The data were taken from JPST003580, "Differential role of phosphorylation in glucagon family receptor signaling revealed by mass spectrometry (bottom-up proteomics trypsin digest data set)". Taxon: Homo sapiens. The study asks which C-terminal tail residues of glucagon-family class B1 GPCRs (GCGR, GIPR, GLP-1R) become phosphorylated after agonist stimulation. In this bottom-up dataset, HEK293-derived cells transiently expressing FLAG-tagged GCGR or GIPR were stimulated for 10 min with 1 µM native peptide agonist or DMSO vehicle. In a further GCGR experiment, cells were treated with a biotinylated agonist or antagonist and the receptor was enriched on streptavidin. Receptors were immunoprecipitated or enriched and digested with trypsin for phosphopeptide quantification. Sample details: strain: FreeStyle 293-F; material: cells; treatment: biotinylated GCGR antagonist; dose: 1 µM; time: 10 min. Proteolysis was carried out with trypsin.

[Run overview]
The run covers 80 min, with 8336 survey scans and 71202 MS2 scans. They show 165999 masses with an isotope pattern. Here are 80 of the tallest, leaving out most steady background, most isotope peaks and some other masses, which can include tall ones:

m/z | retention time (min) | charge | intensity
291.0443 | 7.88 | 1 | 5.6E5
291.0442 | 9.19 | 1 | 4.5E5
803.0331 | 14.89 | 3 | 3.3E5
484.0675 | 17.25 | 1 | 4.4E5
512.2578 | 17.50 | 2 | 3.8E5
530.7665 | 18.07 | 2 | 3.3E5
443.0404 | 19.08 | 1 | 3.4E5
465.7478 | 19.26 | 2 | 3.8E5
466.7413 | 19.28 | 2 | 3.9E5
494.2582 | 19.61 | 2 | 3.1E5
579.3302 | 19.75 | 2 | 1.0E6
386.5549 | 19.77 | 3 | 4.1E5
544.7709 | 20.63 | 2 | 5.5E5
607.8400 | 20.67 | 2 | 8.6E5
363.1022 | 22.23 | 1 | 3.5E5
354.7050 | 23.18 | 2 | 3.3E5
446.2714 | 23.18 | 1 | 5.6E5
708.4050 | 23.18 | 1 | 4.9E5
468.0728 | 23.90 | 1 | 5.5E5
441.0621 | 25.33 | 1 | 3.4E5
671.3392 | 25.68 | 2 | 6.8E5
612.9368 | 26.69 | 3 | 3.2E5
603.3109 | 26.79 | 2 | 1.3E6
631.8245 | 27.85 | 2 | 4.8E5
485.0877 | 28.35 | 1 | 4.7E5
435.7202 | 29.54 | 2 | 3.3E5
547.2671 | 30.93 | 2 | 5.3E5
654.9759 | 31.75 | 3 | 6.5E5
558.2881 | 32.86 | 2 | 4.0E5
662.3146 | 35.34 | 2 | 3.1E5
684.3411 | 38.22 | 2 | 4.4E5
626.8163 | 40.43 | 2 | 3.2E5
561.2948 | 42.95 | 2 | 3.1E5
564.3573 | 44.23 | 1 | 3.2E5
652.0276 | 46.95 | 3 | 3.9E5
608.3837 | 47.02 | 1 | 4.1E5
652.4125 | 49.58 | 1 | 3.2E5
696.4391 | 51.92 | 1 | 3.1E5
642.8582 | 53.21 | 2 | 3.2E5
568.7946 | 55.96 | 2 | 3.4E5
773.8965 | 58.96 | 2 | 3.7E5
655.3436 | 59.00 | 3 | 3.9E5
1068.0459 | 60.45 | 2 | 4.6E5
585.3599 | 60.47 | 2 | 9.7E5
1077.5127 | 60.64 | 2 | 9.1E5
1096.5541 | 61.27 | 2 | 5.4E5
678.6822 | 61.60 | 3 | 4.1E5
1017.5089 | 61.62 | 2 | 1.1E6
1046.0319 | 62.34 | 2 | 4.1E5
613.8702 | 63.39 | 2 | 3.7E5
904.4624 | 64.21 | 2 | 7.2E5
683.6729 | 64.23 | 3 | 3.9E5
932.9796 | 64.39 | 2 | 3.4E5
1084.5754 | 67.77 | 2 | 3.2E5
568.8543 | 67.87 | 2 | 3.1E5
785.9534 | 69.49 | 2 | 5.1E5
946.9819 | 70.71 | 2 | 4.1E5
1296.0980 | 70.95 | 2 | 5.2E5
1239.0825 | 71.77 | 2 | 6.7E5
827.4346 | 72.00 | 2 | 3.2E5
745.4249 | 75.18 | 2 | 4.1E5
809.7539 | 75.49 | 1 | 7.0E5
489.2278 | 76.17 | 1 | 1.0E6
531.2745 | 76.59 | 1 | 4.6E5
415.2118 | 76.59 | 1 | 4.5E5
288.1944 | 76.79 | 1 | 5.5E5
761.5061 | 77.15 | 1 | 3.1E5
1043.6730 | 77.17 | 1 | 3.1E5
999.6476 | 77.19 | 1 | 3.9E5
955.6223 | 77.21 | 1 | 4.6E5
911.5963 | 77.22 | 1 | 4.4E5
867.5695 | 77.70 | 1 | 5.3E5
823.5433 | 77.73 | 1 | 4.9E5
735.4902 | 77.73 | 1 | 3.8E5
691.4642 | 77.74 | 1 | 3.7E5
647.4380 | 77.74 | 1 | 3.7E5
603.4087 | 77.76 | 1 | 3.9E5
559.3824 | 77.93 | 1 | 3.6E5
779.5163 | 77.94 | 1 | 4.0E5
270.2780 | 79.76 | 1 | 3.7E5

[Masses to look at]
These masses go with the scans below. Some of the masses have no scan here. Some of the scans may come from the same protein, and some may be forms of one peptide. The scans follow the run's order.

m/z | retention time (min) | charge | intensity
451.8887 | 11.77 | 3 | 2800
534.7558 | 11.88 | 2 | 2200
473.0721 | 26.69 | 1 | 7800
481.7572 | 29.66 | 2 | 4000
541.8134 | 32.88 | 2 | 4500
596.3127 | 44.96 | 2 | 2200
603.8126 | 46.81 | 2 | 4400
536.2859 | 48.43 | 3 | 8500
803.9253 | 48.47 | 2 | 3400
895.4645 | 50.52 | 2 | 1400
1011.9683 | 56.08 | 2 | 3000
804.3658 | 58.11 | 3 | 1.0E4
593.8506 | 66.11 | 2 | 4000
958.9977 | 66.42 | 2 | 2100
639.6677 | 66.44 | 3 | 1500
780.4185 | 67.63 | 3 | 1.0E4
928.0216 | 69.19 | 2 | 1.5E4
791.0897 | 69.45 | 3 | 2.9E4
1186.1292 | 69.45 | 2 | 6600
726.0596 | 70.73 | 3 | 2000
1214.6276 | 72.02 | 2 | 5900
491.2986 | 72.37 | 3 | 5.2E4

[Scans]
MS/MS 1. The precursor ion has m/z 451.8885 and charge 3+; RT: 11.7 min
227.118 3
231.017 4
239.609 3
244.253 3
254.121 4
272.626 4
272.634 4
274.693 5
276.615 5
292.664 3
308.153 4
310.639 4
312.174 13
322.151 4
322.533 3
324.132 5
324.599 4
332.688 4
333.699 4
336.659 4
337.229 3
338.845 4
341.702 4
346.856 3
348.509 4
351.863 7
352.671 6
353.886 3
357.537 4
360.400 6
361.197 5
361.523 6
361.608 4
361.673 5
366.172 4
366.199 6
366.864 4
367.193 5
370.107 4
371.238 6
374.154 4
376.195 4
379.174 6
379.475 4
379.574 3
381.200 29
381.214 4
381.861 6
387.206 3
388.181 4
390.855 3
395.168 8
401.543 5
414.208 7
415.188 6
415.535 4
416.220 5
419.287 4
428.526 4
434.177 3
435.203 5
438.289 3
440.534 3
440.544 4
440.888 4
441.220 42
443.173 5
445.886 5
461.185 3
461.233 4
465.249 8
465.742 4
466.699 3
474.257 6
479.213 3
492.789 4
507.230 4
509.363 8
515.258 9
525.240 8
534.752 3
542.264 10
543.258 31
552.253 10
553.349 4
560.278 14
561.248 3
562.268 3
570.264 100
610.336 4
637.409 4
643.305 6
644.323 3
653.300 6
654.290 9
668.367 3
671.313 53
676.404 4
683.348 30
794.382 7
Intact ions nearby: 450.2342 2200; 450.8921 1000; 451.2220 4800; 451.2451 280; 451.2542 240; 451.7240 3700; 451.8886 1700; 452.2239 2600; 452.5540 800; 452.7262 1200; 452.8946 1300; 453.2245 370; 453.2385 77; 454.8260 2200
ID: EREQQIEEHR (confidence 0.99)
Fragment matches:
- 570.264: y4
- 671.313: b5
- 441.220: y3
- 543.258: b4
- 683.348: y5
- 312.174: y2
- 542.264: int REQQ
- 552.253: y4-H2O
- 654.290: b5-NH3
- 515.258: a4
- 525.240: b4-H2O
- 794.382: y6-NH3
- 414.208: int REQ
- 415.188: b3
- 653.300: b5-H2O
- 445.886: p-H2O³⁺
- 461.233: y7-H2O²⁺
- 387.206: a3
- 534.752: y8²⁺

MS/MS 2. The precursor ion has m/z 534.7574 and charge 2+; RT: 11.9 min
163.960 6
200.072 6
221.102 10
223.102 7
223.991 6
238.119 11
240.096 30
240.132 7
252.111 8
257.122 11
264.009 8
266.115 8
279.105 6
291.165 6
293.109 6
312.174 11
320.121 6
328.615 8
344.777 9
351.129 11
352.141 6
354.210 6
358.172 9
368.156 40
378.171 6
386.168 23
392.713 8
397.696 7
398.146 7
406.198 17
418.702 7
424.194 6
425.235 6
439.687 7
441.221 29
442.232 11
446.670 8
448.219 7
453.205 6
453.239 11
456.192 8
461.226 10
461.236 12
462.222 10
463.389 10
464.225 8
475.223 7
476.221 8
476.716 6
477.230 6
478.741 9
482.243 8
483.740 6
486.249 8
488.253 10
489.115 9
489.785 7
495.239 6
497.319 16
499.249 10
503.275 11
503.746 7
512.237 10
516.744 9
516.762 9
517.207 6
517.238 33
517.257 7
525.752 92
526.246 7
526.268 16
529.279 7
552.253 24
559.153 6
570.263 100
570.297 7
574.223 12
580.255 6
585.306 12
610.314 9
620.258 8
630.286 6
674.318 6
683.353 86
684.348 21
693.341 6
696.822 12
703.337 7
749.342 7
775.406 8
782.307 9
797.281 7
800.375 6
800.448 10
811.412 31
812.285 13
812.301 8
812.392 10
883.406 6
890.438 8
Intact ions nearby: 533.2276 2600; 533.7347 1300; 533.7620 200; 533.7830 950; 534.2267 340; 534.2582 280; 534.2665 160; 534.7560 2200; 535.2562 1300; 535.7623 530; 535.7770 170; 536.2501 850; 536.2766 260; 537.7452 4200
Relative to scan 1, the neutral mass is about 285.14 Da lighter. The peaks in common include scan 1's y2, y3, y4 and y5. Shifted by that mass: scan 1's b5 to 386.168 (b3 here).
ID: EQQIEEHR (confidence 0.99)
Fragment matches:
- 570.263: y4
- 525.752: p-H2O²⁺
- 683.353: y5
- 368.156: b3-H2O
- 811.412: y6
- 240.096: b2-H2O
- 441.221: y3
- 552.253: y4-H2O
- 386.168: b3
- 406.198: y6²⁺
- 257.122: int QQ
- 312.174: y2
- 461.226: y7-H2O²⁺
- 499.249: b4
- 358.172: a3
- 397.696: y6-NH3²⁺
- 526.246: p-NH3²⁺
- 424.194: y3-NH3

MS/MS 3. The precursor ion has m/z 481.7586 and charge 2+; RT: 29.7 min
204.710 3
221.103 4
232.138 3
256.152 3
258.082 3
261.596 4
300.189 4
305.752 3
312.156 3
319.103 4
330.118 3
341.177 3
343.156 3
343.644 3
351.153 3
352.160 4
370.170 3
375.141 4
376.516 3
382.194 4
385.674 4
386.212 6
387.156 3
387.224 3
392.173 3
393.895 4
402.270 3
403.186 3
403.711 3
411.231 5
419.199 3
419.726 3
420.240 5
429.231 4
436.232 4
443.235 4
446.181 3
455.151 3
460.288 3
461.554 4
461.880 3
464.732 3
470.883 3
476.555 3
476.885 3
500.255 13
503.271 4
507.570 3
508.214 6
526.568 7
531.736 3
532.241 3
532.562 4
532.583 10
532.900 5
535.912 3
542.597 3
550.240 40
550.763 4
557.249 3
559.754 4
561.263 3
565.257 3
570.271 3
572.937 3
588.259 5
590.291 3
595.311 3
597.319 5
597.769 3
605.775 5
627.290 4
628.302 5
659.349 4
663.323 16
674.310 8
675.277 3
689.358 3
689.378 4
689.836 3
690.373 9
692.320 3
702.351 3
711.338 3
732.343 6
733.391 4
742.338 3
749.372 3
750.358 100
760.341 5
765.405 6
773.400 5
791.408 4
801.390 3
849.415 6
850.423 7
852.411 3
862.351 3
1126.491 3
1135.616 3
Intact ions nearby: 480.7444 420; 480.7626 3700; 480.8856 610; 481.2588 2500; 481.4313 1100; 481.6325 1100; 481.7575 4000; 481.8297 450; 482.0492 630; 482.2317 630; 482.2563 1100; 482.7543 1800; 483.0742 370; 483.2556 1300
ID: LVSLSAC(+57.02)GR (confidence 0.99)
Fragment matches:
- 750.358: y7
- 550.240: y5
- 663.323: y6
- 732.343: y7-H2O
- 849.415: y8
- 375.141: y3-NH3
- 300.189: b3
- 232.138: y2
- 446.181: y4-NH3
- 387.224: int VSLS
- 392.173: y3

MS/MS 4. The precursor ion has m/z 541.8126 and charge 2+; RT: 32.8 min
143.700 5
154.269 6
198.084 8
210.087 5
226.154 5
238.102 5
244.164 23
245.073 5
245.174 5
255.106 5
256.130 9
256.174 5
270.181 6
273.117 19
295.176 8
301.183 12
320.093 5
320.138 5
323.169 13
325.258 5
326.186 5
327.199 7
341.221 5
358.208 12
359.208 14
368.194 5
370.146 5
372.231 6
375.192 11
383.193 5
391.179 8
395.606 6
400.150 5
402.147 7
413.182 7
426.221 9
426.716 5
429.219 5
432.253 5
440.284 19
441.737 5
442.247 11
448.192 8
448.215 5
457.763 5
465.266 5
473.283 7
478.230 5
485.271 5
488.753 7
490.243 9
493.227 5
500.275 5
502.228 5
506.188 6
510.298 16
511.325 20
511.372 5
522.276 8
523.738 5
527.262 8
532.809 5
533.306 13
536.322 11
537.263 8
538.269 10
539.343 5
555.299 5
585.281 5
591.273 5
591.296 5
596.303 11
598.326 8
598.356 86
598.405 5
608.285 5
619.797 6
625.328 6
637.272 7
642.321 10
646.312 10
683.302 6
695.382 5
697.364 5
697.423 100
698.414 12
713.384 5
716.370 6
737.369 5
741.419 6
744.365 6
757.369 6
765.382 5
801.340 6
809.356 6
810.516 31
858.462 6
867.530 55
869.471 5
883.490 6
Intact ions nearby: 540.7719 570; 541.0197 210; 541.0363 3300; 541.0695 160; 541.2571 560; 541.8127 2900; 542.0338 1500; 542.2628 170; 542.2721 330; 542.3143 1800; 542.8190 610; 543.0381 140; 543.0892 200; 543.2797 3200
ID: unidentified

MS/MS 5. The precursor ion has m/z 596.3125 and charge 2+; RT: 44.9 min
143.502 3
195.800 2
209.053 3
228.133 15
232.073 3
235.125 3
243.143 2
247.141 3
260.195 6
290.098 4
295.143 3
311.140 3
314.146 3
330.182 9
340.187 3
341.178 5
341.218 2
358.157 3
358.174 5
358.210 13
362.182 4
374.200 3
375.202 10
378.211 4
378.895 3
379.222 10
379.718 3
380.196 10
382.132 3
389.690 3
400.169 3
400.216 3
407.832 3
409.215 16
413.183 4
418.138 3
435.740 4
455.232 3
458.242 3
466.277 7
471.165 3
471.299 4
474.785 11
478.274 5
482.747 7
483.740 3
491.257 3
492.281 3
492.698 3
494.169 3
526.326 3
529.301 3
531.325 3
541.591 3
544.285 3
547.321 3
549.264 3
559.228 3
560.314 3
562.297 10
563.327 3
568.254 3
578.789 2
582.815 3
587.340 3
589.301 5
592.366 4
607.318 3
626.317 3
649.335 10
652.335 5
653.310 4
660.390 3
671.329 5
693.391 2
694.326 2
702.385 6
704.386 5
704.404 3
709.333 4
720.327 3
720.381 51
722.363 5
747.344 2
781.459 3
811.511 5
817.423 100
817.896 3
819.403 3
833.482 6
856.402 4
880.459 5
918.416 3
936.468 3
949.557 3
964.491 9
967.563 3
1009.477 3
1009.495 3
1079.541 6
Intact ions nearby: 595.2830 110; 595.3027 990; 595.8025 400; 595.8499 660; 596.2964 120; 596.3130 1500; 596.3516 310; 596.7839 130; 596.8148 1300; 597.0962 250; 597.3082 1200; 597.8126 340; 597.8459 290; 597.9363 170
ID: LNFPASAC(+57.02)ALK (confidence 0.99)
Fragment matches:
- 817.423: y8
- 720.381: y7
- 409.215: y8²⁺
- 228.133: b2
- 562.297: y5
- 649.335: y6
- 375.202: b3
- 964.491: y9
- 482.747: y9²⁺
- 260.195: y2
- 358.174: b3-NH3
- 491.257: y4
- 455.232: b4-NH3
- 232.073: int AC(+57.02)
- 400.216: y8-H2O²⁺

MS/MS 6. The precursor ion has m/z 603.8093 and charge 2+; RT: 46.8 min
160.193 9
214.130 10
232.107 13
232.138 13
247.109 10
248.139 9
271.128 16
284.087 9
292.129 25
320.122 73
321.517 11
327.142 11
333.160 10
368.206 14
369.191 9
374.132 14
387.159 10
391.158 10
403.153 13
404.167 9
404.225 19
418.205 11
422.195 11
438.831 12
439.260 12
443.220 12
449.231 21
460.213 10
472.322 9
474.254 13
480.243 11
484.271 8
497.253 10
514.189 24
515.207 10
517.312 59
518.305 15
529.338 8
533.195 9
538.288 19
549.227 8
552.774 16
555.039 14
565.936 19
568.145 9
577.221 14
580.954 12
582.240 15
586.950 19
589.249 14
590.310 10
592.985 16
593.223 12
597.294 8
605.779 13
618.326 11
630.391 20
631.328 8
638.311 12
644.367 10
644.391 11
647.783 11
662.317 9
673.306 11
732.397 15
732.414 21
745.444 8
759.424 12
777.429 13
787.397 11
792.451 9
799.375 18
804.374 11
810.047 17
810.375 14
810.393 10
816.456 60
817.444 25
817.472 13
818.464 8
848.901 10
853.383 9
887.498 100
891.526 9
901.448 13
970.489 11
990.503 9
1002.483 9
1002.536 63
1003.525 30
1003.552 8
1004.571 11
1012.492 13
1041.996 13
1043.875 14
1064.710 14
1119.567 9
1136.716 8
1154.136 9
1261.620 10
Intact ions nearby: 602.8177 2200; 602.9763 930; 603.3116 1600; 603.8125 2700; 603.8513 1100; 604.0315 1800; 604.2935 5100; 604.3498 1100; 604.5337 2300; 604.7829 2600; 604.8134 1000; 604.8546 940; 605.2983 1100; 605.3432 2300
ID: (+57.02)-FDAGELITQR (confidence 0.85)
Fragment matches:
- 887.498: y8
- 320.122: b2
- 1002.536: y9
- 816.456: y7
- 517.312: y4
- 292.129: a2
- 630.391: y5
- 404.225: y3
- 577.221: b5
- 759.424: y6
- 391.158: b3
- 549.227: a5

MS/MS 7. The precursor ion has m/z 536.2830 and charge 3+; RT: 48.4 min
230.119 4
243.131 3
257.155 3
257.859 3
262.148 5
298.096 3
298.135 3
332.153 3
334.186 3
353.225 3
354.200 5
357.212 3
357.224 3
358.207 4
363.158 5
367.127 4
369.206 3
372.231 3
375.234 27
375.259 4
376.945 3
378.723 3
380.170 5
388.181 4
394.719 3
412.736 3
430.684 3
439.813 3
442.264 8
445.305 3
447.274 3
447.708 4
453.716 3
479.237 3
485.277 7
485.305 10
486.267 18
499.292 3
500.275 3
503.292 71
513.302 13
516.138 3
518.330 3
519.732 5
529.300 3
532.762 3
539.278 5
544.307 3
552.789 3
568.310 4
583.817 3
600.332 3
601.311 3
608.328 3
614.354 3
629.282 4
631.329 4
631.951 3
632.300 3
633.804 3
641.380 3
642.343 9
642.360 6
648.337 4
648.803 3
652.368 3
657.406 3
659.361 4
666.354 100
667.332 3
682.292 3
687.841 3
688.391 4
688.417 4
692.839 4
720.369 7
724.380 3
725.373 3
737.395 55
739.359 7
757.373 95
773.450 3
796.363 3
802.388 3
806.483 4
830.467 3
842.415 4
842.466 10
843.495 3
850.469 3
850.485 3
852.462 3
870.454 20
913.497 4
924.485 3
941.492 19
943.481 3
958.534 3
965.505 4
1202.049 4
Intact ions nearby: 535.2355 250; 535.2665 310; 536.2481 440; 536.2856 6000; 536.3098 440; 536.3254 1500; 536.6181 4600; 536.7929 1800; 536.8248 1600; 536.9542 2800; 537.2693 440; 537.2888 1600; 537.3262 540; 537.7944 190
ID: KLEAAEDIAYQLSR (confidence 0.99)
Fragment matches:
- 666.354: y5
- 757.373: b7
- 503.292: y4
- 737.395: y6
- 375.234: y3
- 870.454: b8
- 941.492: b9
- 486.267: y4-NH3
- 513.302: b5
- 842.466: a8
- 485.305: a5
- 642.343: b6
- 442.264: b4
- 720.369: y6-NH3
- 485.277: y4-H2O
- 739.359: b7-H2O
- 262.148: y2
- 354.200: b3-NH3
- 965.505: y8
- 648.337: y5-H2O
- 913.497: a9
- 358.207: y3-NH3
- 552.789: b10²⁺
- 614.354: a6
- 257.155: b5²⁺
- 369.206: y6²⁺
- 357.224: y3-H2O
- 850.485: y7

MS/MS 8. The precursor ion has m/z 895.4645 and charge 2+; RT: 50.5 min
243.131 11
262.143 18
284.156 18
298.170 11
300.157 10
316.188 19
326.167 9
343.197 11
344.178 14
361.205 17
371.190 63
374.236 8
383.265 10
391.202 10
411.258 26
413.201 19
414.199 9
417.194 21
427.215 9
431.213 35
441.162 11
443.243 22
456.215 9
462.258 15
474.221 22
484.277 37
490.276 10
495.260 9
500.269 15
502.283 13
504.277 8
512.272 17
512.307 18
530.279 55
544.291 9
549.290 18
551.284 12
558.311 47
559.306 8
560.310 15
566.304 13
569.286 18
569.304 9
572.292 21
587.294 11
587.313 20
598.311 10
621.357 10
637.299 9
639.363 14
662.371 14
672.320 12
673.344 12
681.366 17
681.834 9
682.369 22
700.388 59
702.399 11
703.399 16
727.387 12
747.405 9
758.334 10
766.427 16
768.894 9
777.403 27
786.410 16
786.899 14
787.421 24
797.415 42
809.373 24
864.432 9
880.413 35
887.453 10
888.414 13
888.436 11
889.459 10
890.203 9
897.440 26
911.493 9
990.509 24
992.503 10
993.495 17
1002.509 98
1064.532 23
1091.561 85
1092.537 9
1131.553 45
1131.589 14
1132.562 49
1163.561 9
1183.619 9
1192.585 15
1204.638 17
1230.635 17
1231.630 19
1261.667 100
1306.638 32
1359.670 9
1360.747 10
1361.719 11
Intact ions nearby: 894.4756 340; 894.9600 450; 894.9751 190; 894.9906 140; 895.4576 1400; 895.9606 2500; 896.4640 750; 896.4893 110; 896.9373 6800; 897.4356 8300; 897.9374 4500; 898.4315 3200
ID: (+57.02)-IEAINQAIANEYEVR (confidence 0.75)
Fragment matches:
- 371.190: b3
- 797.415: b7
- 484.277: b4
- 880.413: y7
- 1306.638: y11
- 809.373: y6
- 1064.532: y9
- 993.495: y8
- 1192.585: y10
- 566.304: y4
- 343.197: a3
- 598.311: b5
- 300.157: b2

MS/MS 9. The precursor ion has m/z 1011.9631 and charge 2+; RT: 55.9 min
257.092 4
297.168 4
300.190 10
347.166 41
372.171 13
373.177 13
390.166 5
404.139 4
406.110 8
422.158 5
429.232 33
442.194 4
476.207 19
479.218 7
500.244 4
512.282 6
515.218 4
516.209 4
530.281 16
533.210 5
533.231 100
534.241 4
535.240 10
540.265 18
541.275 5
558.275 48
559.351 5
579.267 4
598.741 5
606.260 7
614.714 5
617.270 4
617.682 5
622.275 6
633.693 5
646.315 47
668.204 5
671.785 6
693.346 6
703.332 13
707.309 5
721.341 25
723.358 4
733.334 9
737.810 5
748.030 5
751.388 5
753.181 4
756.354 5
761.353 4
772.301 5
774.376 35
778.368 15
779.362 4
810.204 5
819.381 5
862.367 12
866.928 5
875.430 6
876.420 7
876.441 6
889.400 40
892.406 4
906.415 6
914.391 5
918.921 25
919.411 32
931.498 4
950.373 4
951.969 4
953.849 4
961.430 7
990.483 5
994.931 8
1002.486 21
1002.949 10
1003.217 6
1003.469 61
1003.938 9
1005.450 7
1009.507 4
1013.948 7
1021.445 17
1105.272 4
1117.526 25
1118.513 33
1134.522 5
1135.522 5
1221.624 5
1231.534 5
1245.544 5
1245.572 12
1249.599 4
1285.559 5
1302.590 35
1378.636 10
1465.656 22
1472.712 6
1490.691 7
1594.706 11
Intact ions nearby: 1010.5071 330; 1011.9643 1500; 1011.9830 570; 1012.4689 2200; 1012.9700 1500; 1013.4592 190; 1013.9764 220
ID: SVLEEYGQDLDQLGEGDR (confidence 0.99)
Fragment matches:
- 533.231: y5
- 1003.469: p-NH3²⁺
- 558.275: b5
- 646.315: y6
- 347.166: y3
- 889.400: y8
- 774.376: y7
- 1302.590: y12
- 429.232: b4
- 918.921: y16²⁺
- 1117.526: y10
- 721.341: b6
- 1465.656: y13
- 1002.486: y9
- 476.207: y4
- 540.265: b5-H2O
- 1021.445: b9
- 530.281: a5
- 778.368: b7
- 703.332: b6-H2O
- 862.367: y15²⁺
- 1245.572: y11
- 1594.706: y14
- 535.240: int LEEY
- 1002.949: p-H2O²⁺
- 300.190: b3
- 733.334: y13²⁺
- 1490.691: b13
- 906.415: b8
- 693.346: a6
- 1472.712: b13-H2O
- 756.354: y7-H2O
- 1231.534: b11-H2O
- 422.158: int EEY
- 1134.522: b10
- 1135.522: b10 M+1
- 1285.559: y12-NH3
- 515.218: y5-H2O
- 516.209: y5-NH3

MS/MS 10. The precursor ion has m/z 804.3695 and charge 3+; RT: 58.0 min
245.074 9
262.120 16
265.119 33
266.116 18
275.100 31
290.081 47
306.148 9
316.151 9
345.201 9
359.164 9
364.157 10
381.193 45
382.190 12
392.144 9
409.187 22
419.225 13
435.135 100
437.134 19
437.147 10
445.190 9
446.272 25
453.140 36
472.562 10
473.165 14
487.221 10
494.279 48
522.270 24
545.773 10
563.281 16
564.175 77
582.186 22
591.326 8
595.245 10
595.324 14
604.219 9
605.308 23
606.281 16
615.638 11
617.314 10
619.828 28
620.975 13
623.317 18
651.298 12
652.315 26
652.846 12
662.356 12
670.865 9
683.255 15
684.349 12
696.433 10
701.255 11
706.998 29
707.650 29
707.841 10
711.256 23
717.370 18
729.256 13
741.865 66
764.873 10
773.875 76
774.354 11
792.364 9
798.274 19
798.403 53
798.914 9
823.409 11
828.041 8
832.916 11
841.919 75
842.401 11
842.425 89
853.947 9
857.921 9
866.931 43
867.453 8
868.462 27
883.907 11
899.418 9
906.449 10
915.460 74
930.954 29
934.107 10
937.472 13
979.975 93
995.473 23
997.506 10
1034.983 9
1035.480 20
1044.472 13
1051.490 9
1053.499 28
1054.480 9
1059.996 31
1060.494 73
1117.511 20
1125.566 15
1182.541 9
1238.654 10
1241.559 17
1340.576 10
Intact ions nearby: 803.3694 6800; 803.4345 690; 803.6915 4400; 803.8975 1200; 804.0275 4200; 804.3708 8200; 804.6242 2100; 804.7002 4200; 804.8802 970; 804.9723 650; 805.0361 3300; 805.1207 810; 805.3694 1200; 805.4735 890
ID: EYC(+57.02)EFSLDELQEGDHIGLTR (confidence 0.99)
Fragment matches:
- 435.135: b3-H2O
- 979.975: y17²⁺
- 842.425: y15²⁺ M+1
- 564.175: b4-H2O
- 841.919: y15²⁺
- 915.460: y16²⁺
- 1060.494: y18²⁺ M+1
- 741.865: y13²⁺
- 798.403: y14²⁺
- 290.081: int C(+57.02)E
- 453.140: b3
- 265.119: a2
- 1059.996: y18²⁺
- 275.100: b2-H2O
- 706.998: y18³⁺
- 619.828: y11²⁺
- 868.462: y8
- 446.272: y4
- 582.186: b4
- 798.274: b6-H2O
- 563.281: y10²⁺
- 1125.566: y10
- 729.256: b5
- 684.349: y12²⁺
- 701.255: a5
- 832.916: y15-H2O²⁺
- 437.147: int C(+57.02)EF
- 1238.654: y11
- 906.449: y16-H2O²⁺
- 997.506: y9
- 316.151: int SLD
- 445.190: int SLDE

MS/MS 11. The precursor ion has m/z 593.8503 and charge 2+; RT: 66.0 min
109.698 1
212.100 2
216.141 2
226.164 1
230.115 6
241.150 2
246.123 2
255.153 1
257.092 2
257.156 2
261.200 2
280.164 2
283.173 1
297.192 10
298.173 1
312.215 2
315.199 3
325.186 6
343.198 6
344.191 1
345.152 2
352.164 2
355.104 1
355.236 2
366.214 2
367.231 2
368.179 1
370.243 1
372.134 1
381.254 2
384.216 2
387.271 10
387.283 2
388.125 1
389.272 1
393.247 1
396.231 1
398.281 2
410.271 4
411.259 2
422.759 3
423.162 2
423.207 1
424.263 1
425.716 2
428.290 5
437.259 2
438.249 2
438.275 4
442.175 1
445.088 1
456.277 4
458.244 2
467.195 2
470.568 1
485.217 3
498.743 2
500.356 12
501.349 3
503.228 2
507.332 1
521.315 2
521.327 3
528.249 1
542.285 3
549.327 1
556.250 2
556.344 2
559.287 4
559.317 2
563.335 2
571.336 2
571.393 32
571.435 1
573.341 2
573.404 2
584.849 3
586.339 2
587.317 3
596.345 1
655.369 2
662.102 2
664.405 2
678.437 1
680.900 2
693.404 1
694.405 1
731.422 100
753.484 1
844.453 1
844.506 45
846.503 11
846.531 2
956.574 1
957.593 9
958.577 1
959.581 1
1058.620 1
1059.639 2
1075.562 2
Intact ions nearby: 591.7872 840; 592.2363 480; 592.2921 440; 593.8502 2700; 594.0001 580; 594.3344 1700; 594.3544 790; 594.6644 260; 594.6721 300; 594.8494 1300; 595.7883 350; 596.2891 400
ID: GATLLC(+57.02)ALLVR (confidence 0.99)
Fragment matches:
- 731.422: y6
- 844.506: y7
- 571.393: y5
- 500.356: y4
- 387.271: y3
- 957.593: y8
- 325.186: b4-H2O
- 343.198: b4
- 230.115: b3
- 428.290: a5
- 438.275: b5-H2O
- 456.277: b5
- 422.759: y7²⁺
- 584.849: p-H2O²⁺
- 212.100: b3-H2O
- 458.244: int LLC(+57.02)A
- 366.214: y6²⁺
- 521.315: y9-NH3²⁺
- 370.243: y3-NH3

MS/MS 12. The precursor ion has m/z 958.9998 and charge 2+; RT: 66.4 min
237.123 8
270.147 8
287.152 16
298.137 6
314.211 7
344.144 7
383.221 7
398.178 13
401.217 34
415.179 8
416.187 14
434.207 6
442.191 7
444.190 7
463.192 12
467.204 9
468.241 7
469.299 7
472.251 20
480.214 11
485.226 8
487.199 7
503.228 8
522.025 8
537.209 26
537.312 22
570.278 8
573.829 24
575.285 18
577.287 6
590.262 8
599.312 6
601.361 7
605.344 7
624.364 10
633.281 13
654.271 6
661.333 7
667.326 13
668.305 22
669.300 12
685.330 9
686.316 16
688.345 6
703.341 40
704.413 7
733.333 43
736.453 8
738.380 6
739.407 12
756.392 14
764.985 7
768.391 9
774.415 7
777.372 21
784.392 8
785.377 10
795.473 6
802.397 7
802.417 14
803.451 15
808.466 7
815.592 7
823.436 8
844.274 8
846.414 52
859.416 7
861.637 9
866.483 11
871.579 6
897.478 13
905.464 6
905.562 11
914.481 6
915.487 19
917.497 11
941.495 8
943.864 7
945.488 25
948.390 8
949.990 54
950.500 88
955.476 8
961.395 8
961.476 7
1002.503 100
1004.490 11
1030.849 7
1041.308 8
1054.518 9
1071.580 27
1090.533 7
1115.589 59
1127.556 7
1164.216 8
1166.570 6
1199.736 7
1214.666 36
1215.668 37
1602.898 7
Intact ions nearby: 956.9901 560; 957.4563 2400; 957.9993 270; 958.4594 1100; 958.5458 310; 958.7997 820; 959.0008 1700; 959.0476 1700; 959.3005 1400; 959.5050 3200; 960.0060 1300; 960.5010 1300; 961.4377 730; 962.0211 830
ID: QWTSSLVLGVITC(+57.02)APER (confidence 0.99)
Fragment matches:
- 1002.503: y9
- 950.500: p-NH3²⁺
- 1115.589: y10
- 949.990: p-H2O²⁺
- 846.414: y7
- 733.333: y6
- 703.341: b6
- 1215.668: y11 M+1
- 1214.666: y11
- 401.217: y3
- 1071.580: b10
- 945.488: y8
- 472.251: y4
- 915.487: b8
- 686.316: b6-NH3
- 287.152: a2
- 416.187: b3
- 802.417: b7
- 897.478: b8-H2O
- 398.178: b3-H2O
- 785.377: b7-NH3
- 685.330: b6-H2O
- 503.228: b4
- 955.476: b9-NH3
- 784.392: b7-H2O
- 590.262: b5
- 314.211: int VIT
- 774.415: a7
- 599.312: y11-NH3²⁺

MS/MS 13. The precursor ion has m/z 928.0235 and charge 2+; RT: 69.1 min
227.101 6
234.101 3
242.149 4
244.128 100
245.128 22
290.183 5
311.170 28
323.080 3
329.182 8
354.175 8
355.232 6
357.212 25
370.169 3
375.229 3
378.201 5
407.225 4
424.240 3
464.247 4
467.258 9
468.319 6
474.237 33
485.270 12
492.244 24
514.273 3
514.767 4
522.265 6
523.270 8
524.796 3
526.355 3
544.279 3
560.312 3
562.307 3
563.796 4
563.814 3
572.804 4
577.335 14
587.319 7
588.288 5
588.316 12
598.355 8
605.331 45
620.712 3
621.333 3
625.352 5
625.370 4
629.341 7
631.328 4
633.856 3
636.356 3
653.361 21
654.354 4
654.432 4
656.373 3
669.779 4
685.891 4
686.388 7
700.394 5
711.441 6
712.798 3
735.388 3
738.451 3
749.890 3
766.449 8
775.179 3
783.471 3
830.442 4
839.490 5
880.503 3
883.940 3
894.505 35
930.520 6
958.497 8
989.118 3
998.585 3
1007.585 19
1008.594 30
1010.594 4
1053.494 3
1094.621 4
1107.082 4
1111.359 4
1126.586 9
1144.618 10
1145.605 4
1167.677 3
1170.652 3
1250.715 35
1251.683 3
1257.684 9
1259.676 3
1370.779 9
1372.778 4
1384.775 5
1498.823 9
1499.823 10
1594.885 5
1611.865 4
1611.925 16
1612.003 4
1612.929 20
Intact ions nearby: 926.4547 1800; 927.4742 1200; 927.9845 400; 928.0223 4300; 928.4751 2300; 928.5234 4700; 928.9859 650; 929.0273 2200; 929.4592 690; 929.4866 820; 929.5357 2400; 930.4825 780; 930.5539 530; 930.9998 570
ID: NITYLPAGQSVLLQLPQ (confidence 0.99)
Fragment matches:
- 244.128: y2
- 605.331: b5
- 1250.715: y12
- 474.237: b4-H2O
- 311.170: b3-H2O
- 357.212: y3
- 492.244: b4
- 1612.929: b15 M+1
- 1007.585: y9-H2O
- 1611.925: b15
- 577.335: a5
- 485.270: y4
- 1144.618: b11
- 1499.823: b14 M+1
- 1498.823: b14
- 1126.586: b11-H2O
- 1257.684: b12
- 467.258: y4-H2O
- 1370.779: b13
- 598.355: y5
- 958.497: b9
- 329.182: b3
- 354.175: int PAGQ
- 587.319: b5-H2O
- 468.319: int LLQL
- 355.232: int LLQ
- 227.101: y2-NH3
- 711.441: y6
- 378.201: int ITY
- 1594.885: b15-NH3
- 830.442: b8
- 464.247: a4
- 242.149: int LQ
- 880.503: y8-NH3

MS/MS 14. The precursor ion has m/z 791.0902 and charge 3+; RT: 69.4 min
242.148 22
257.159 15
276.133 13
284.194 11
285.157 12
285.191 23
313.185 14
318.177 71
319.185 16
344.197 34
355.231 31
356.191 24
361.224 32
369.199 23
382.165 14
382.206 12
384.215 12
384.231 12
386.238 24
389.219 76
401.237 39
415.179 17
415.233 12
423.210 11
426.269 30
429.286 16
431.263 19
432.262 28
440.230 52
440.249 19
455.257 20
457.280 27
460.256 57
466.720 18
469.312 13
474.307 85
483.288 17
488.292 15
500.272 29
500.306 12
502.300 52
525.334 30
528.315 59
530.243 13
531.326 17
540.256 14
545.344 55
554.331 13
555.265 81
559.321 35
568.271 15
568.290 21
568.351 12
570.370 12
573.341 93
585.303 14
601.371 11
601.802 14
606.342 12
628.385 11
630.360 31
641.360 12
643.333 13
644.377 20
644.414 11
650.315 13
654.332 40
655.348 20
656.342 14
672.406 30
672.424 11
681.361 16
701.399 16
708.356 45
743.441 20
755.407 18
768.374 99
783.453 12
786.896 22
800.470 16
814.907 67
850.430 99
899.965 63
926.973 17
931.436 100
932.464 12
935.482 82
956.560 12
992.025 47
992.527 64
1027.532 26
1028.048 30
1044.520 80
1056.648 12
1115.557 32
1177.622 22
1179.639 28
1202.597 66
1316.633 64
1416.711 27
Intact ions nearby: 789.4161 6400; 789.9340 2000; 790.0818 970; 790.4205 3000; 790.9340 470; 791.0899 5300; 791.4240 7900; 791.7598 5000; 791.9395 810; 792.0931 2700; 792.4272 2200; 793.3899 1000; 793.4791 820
ID: FGLALAVAGGVVNSALYNVDAGHR (confidence 0.99)
Fragment matches:
- 931.436: y8
- 768.374: y7
- 850.430: y17²⁺
- 573.341: b6
- 474.307: a5
- 935.482: y19²⁺
- 555.265: y5
- 1044.520: y9
- 389.219: b4
- 318.177: b3
- 814.907: y16²⁺
- 1202.597: y11
- 1316.633: y12
- 992.527: y20²⁺ M+1
- 899.965: y18²⁺
- 545.344: a6
- 440.230: y4
- 502.300: b5
- 992.025: y20²⁺
- 708.356: y13²⁺
- 654.332: y6
- 361.224: a4
- 1115.557: y10
- 672.406: b7
- 1027.532: y21²⁺
- 369.199: y3
- 242.148: int GLA
- 743.441: b8
- 926.973: y19-NH3²⁺
- 800.470: b9
- 313.185: int VVN
- 601.802: y11²⁺
- 650.315: y12-NH3²⁺
- 285.157: int VAGG
- 956.560: b11
- 423.210: y4-NH3
- 644.414: a7

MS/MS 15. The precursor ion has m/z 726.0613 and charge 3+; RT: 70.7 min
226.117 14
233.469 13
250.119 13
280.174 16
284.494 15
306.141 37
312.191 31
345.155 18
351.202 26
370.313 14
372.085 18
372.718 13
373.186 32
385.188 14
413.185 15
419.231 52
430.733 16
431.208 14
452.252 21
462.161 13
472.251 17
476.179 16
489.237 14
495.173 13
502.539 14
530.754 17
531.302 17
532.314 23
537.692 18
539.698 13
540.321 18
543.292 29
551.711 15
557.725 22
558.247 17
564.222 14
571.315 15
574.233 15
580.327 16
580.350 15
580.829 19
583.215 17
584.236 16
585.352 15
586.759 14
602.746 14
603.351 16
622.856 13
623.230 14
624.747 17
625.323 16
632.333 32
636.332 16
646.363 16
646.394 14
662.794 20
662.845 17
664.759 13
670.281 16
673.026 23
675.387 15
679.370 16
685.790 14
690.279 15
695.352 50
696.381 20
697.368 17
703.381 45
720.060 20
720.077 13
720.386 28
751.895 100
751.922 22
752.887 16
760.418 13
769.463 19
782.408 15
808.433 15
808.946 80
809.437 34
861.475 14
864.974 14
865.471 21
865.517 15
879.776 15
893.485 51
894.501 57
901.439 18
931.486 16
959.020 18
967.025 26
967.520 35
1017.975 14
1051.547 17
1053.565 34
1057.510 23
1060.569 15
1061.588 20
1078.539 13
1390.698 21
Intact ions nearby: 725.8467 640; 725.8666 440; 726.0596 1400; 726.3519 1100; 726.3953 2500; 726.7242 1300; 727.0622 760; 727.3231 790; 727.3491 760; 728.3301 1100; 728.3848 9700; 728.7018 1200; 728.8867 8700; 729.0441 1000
ID: AATFGLILDDVSLTH(+57.02)LTFGK (confidence 0.70)
Fragment matches:
- 751.895: y13²⁺
- 419.231: int TFGL
- 893.485: y16²⁺
- 695.352: y12²⁺
- 967.520: y17²⁺ M+1
- 373.186: b4-H2O
- 543.292: b6-H2O
- 720.386: p-NH3³⁺
- 351.202: y3
- 967.025: y17²⁺
- 865.471: y15²⁺ M+1
- 452.252: y4
- 720.060: p-H2O³⁺
- 580.829: y10²⁺ M+1
- 769.463: b8-H2O
- 430.733: y7²⁺
- 580.327: y10²⁺
- 1060.569: y9
- 571.315: y10-H2O²⁺
- 808.433: y14²⁺
- 864.974: y15²⁺
- 226.117: b3-H2O

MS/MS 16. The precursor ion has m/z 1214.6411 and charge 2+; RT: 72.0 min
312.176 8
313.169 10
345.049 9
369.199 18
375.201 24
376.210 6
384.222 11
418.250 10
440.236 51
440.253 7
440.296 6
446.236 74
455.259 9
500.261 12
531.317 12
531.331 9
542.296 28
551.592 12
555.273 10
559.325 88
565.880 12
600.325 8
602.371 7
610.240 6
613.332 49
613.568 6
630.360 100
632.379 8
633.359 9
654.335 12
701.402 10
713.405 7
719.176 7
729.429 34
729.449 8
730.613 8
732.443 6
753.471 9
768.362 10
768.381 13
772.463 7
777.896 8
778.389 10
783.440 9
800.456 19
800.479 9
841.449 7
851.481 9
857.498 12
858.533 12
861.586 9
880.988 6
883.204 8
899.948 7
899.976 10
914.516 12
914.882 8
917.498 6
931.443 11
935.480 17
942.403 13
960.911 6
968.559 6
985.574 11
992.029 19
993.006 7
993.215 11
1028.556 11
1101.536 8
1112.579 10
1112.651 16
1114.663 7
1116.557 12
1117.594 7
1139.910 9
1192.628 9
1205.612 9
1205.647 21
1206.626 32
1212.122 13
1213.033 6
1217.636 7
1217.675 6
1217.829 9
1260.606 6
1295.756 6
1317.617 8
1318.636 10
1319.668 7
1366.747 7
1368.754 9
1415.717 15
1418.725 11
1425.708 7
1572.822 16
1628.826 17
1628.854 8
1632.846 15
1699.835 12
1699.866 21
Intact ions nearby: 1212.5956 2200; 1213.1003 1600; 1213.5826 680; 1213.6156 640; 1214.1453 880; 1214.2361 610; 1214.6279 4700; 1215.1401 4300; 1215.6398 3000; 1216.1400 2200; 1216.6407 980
Relative to scan 14, the neutral mass is about 57.02 Da heavier. The peaks in common include scan 14's y4, y5, y6, y7, y8, y18²⁺, y19²⁺ and y20²⁺. Moved by the same mass: scan 14's b3 to 375.201, b4 to 446.236, b5 to 559.325, b6 to 630.360, b7 to 729.429.
ID: (+57.02)-FGLALAVAGGVVNSALYNVDAGHR (confidence 0.75)
Fragment matches:
- 630.360: b6
- 559.325: b5
- 446.236: b4
- 440.236: y4
- 729.429: b7
- 375.201: b3
- 1205.647: p-H2O²⁺
- 1699.866: y17
- 992.029: y20²⁺
- 800.456: b8
- 369.199: y3
- 935.480: y19²⁺
- 1628.826: y16
- 1112.651: b12
- 1415.717: y13
- 768.381: y7
- 857.498: b9
- 914.516: b10
- 654.335: y6
- 931.443: y8
- 899.976: y18²⁺
- 1112.579: y23²⁺
- 555.273: y5
- 531.331: a5
- 312.176: y2
- 777.896: y15-NH3²⁺
- 602.371: a6
- 1366.747: b15-H2O

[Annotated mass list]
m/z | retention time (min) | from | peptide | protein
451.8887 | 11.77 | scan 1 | EREQQIEEHR | DBN1
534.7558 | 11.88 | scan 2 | EQQIEEHR | DBN1
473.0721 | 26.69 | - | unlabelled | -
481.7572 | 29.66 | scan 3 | LVSLSAC(+57.02)GR | NEURL4
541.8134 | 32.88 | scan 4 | unlabelled | -
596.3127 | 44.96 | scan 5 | LNFPASAC(+57.02)ALK | NEURL4
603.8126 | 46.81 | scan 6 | (+57.02)-FDAGELITQR | PHB1
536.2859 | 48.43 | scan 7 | KLEAAEDIAYQLSR | PHB1
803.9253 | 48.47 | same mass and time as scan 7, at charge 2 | KLEAAEDIAYQLSR | PHB1
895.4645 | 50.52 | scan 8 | (+57.02)-IEAINQAIANEYEVR (uncertain) | FAM98A, if the peptide is right
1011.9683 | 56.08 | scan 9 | SVLEEYGQDLDQLGEGDR | NEURL4
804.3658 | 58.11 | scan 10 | EYC(+57.02)EFSLDELQEGDHIGLTR | NEURL4
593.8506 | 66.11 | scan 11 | GATLLC(+57.02)ALLVR | NEURL4
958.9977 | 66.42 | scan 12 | QWTSSLVLGVITC(+57.02)APER | NEURL4
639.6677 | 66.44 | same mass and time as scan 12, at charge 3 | QWTSSLVLGVITC(+57.02)APER | NEURL4
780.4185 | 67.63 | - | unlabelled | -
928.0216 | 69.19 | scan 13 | NITYLPAGQSVLLQLPQ | PHB1
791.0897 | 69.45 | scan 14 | FGLALAVAGGVVNSALYNVDAGHR | PHB1
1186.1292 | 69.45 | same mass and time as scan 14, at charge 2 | FGLALAVAGGVVNSALYNVDAGHR | PHB1
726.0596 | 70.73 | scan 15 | AATFGLILDDVSLTH(+57.02)LTFGK (uncertain) | PHB1, if the peptide is right
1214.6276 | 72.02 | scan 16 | (+57.02)-FGLALAVAGGVVNSALYNVDAGHR (uncertain) | PHB1, if the peptide is right
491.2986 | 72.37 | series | probably a PEG-type polymer or detergent, in a series 44.026 Da apart in neutral mass | -

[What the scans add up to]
- Scans 1 and 2: 2 peptides of Drebrin (DBN1, Q16643). These scans cover residues 227-236 of its 649 residues.
- Scans 3, 5, 9, 10, 11 and 12: 6 peptides of Neuralized-like protein 4 (NEURL4, Q96JN8). These scans cover residues 51-59, 141-158, 421-440, 1184-1211 and 1550-1560 of its 1562 residues.
- Scans 6, 7, 13 and 14: 4 peptides of Prohibitin 1 (PHB1, P35232). These scans cover residues 12-35, 134-143, 240-253 and 256-272 of its 272 residues. Scans 15 and 16 may belong here too.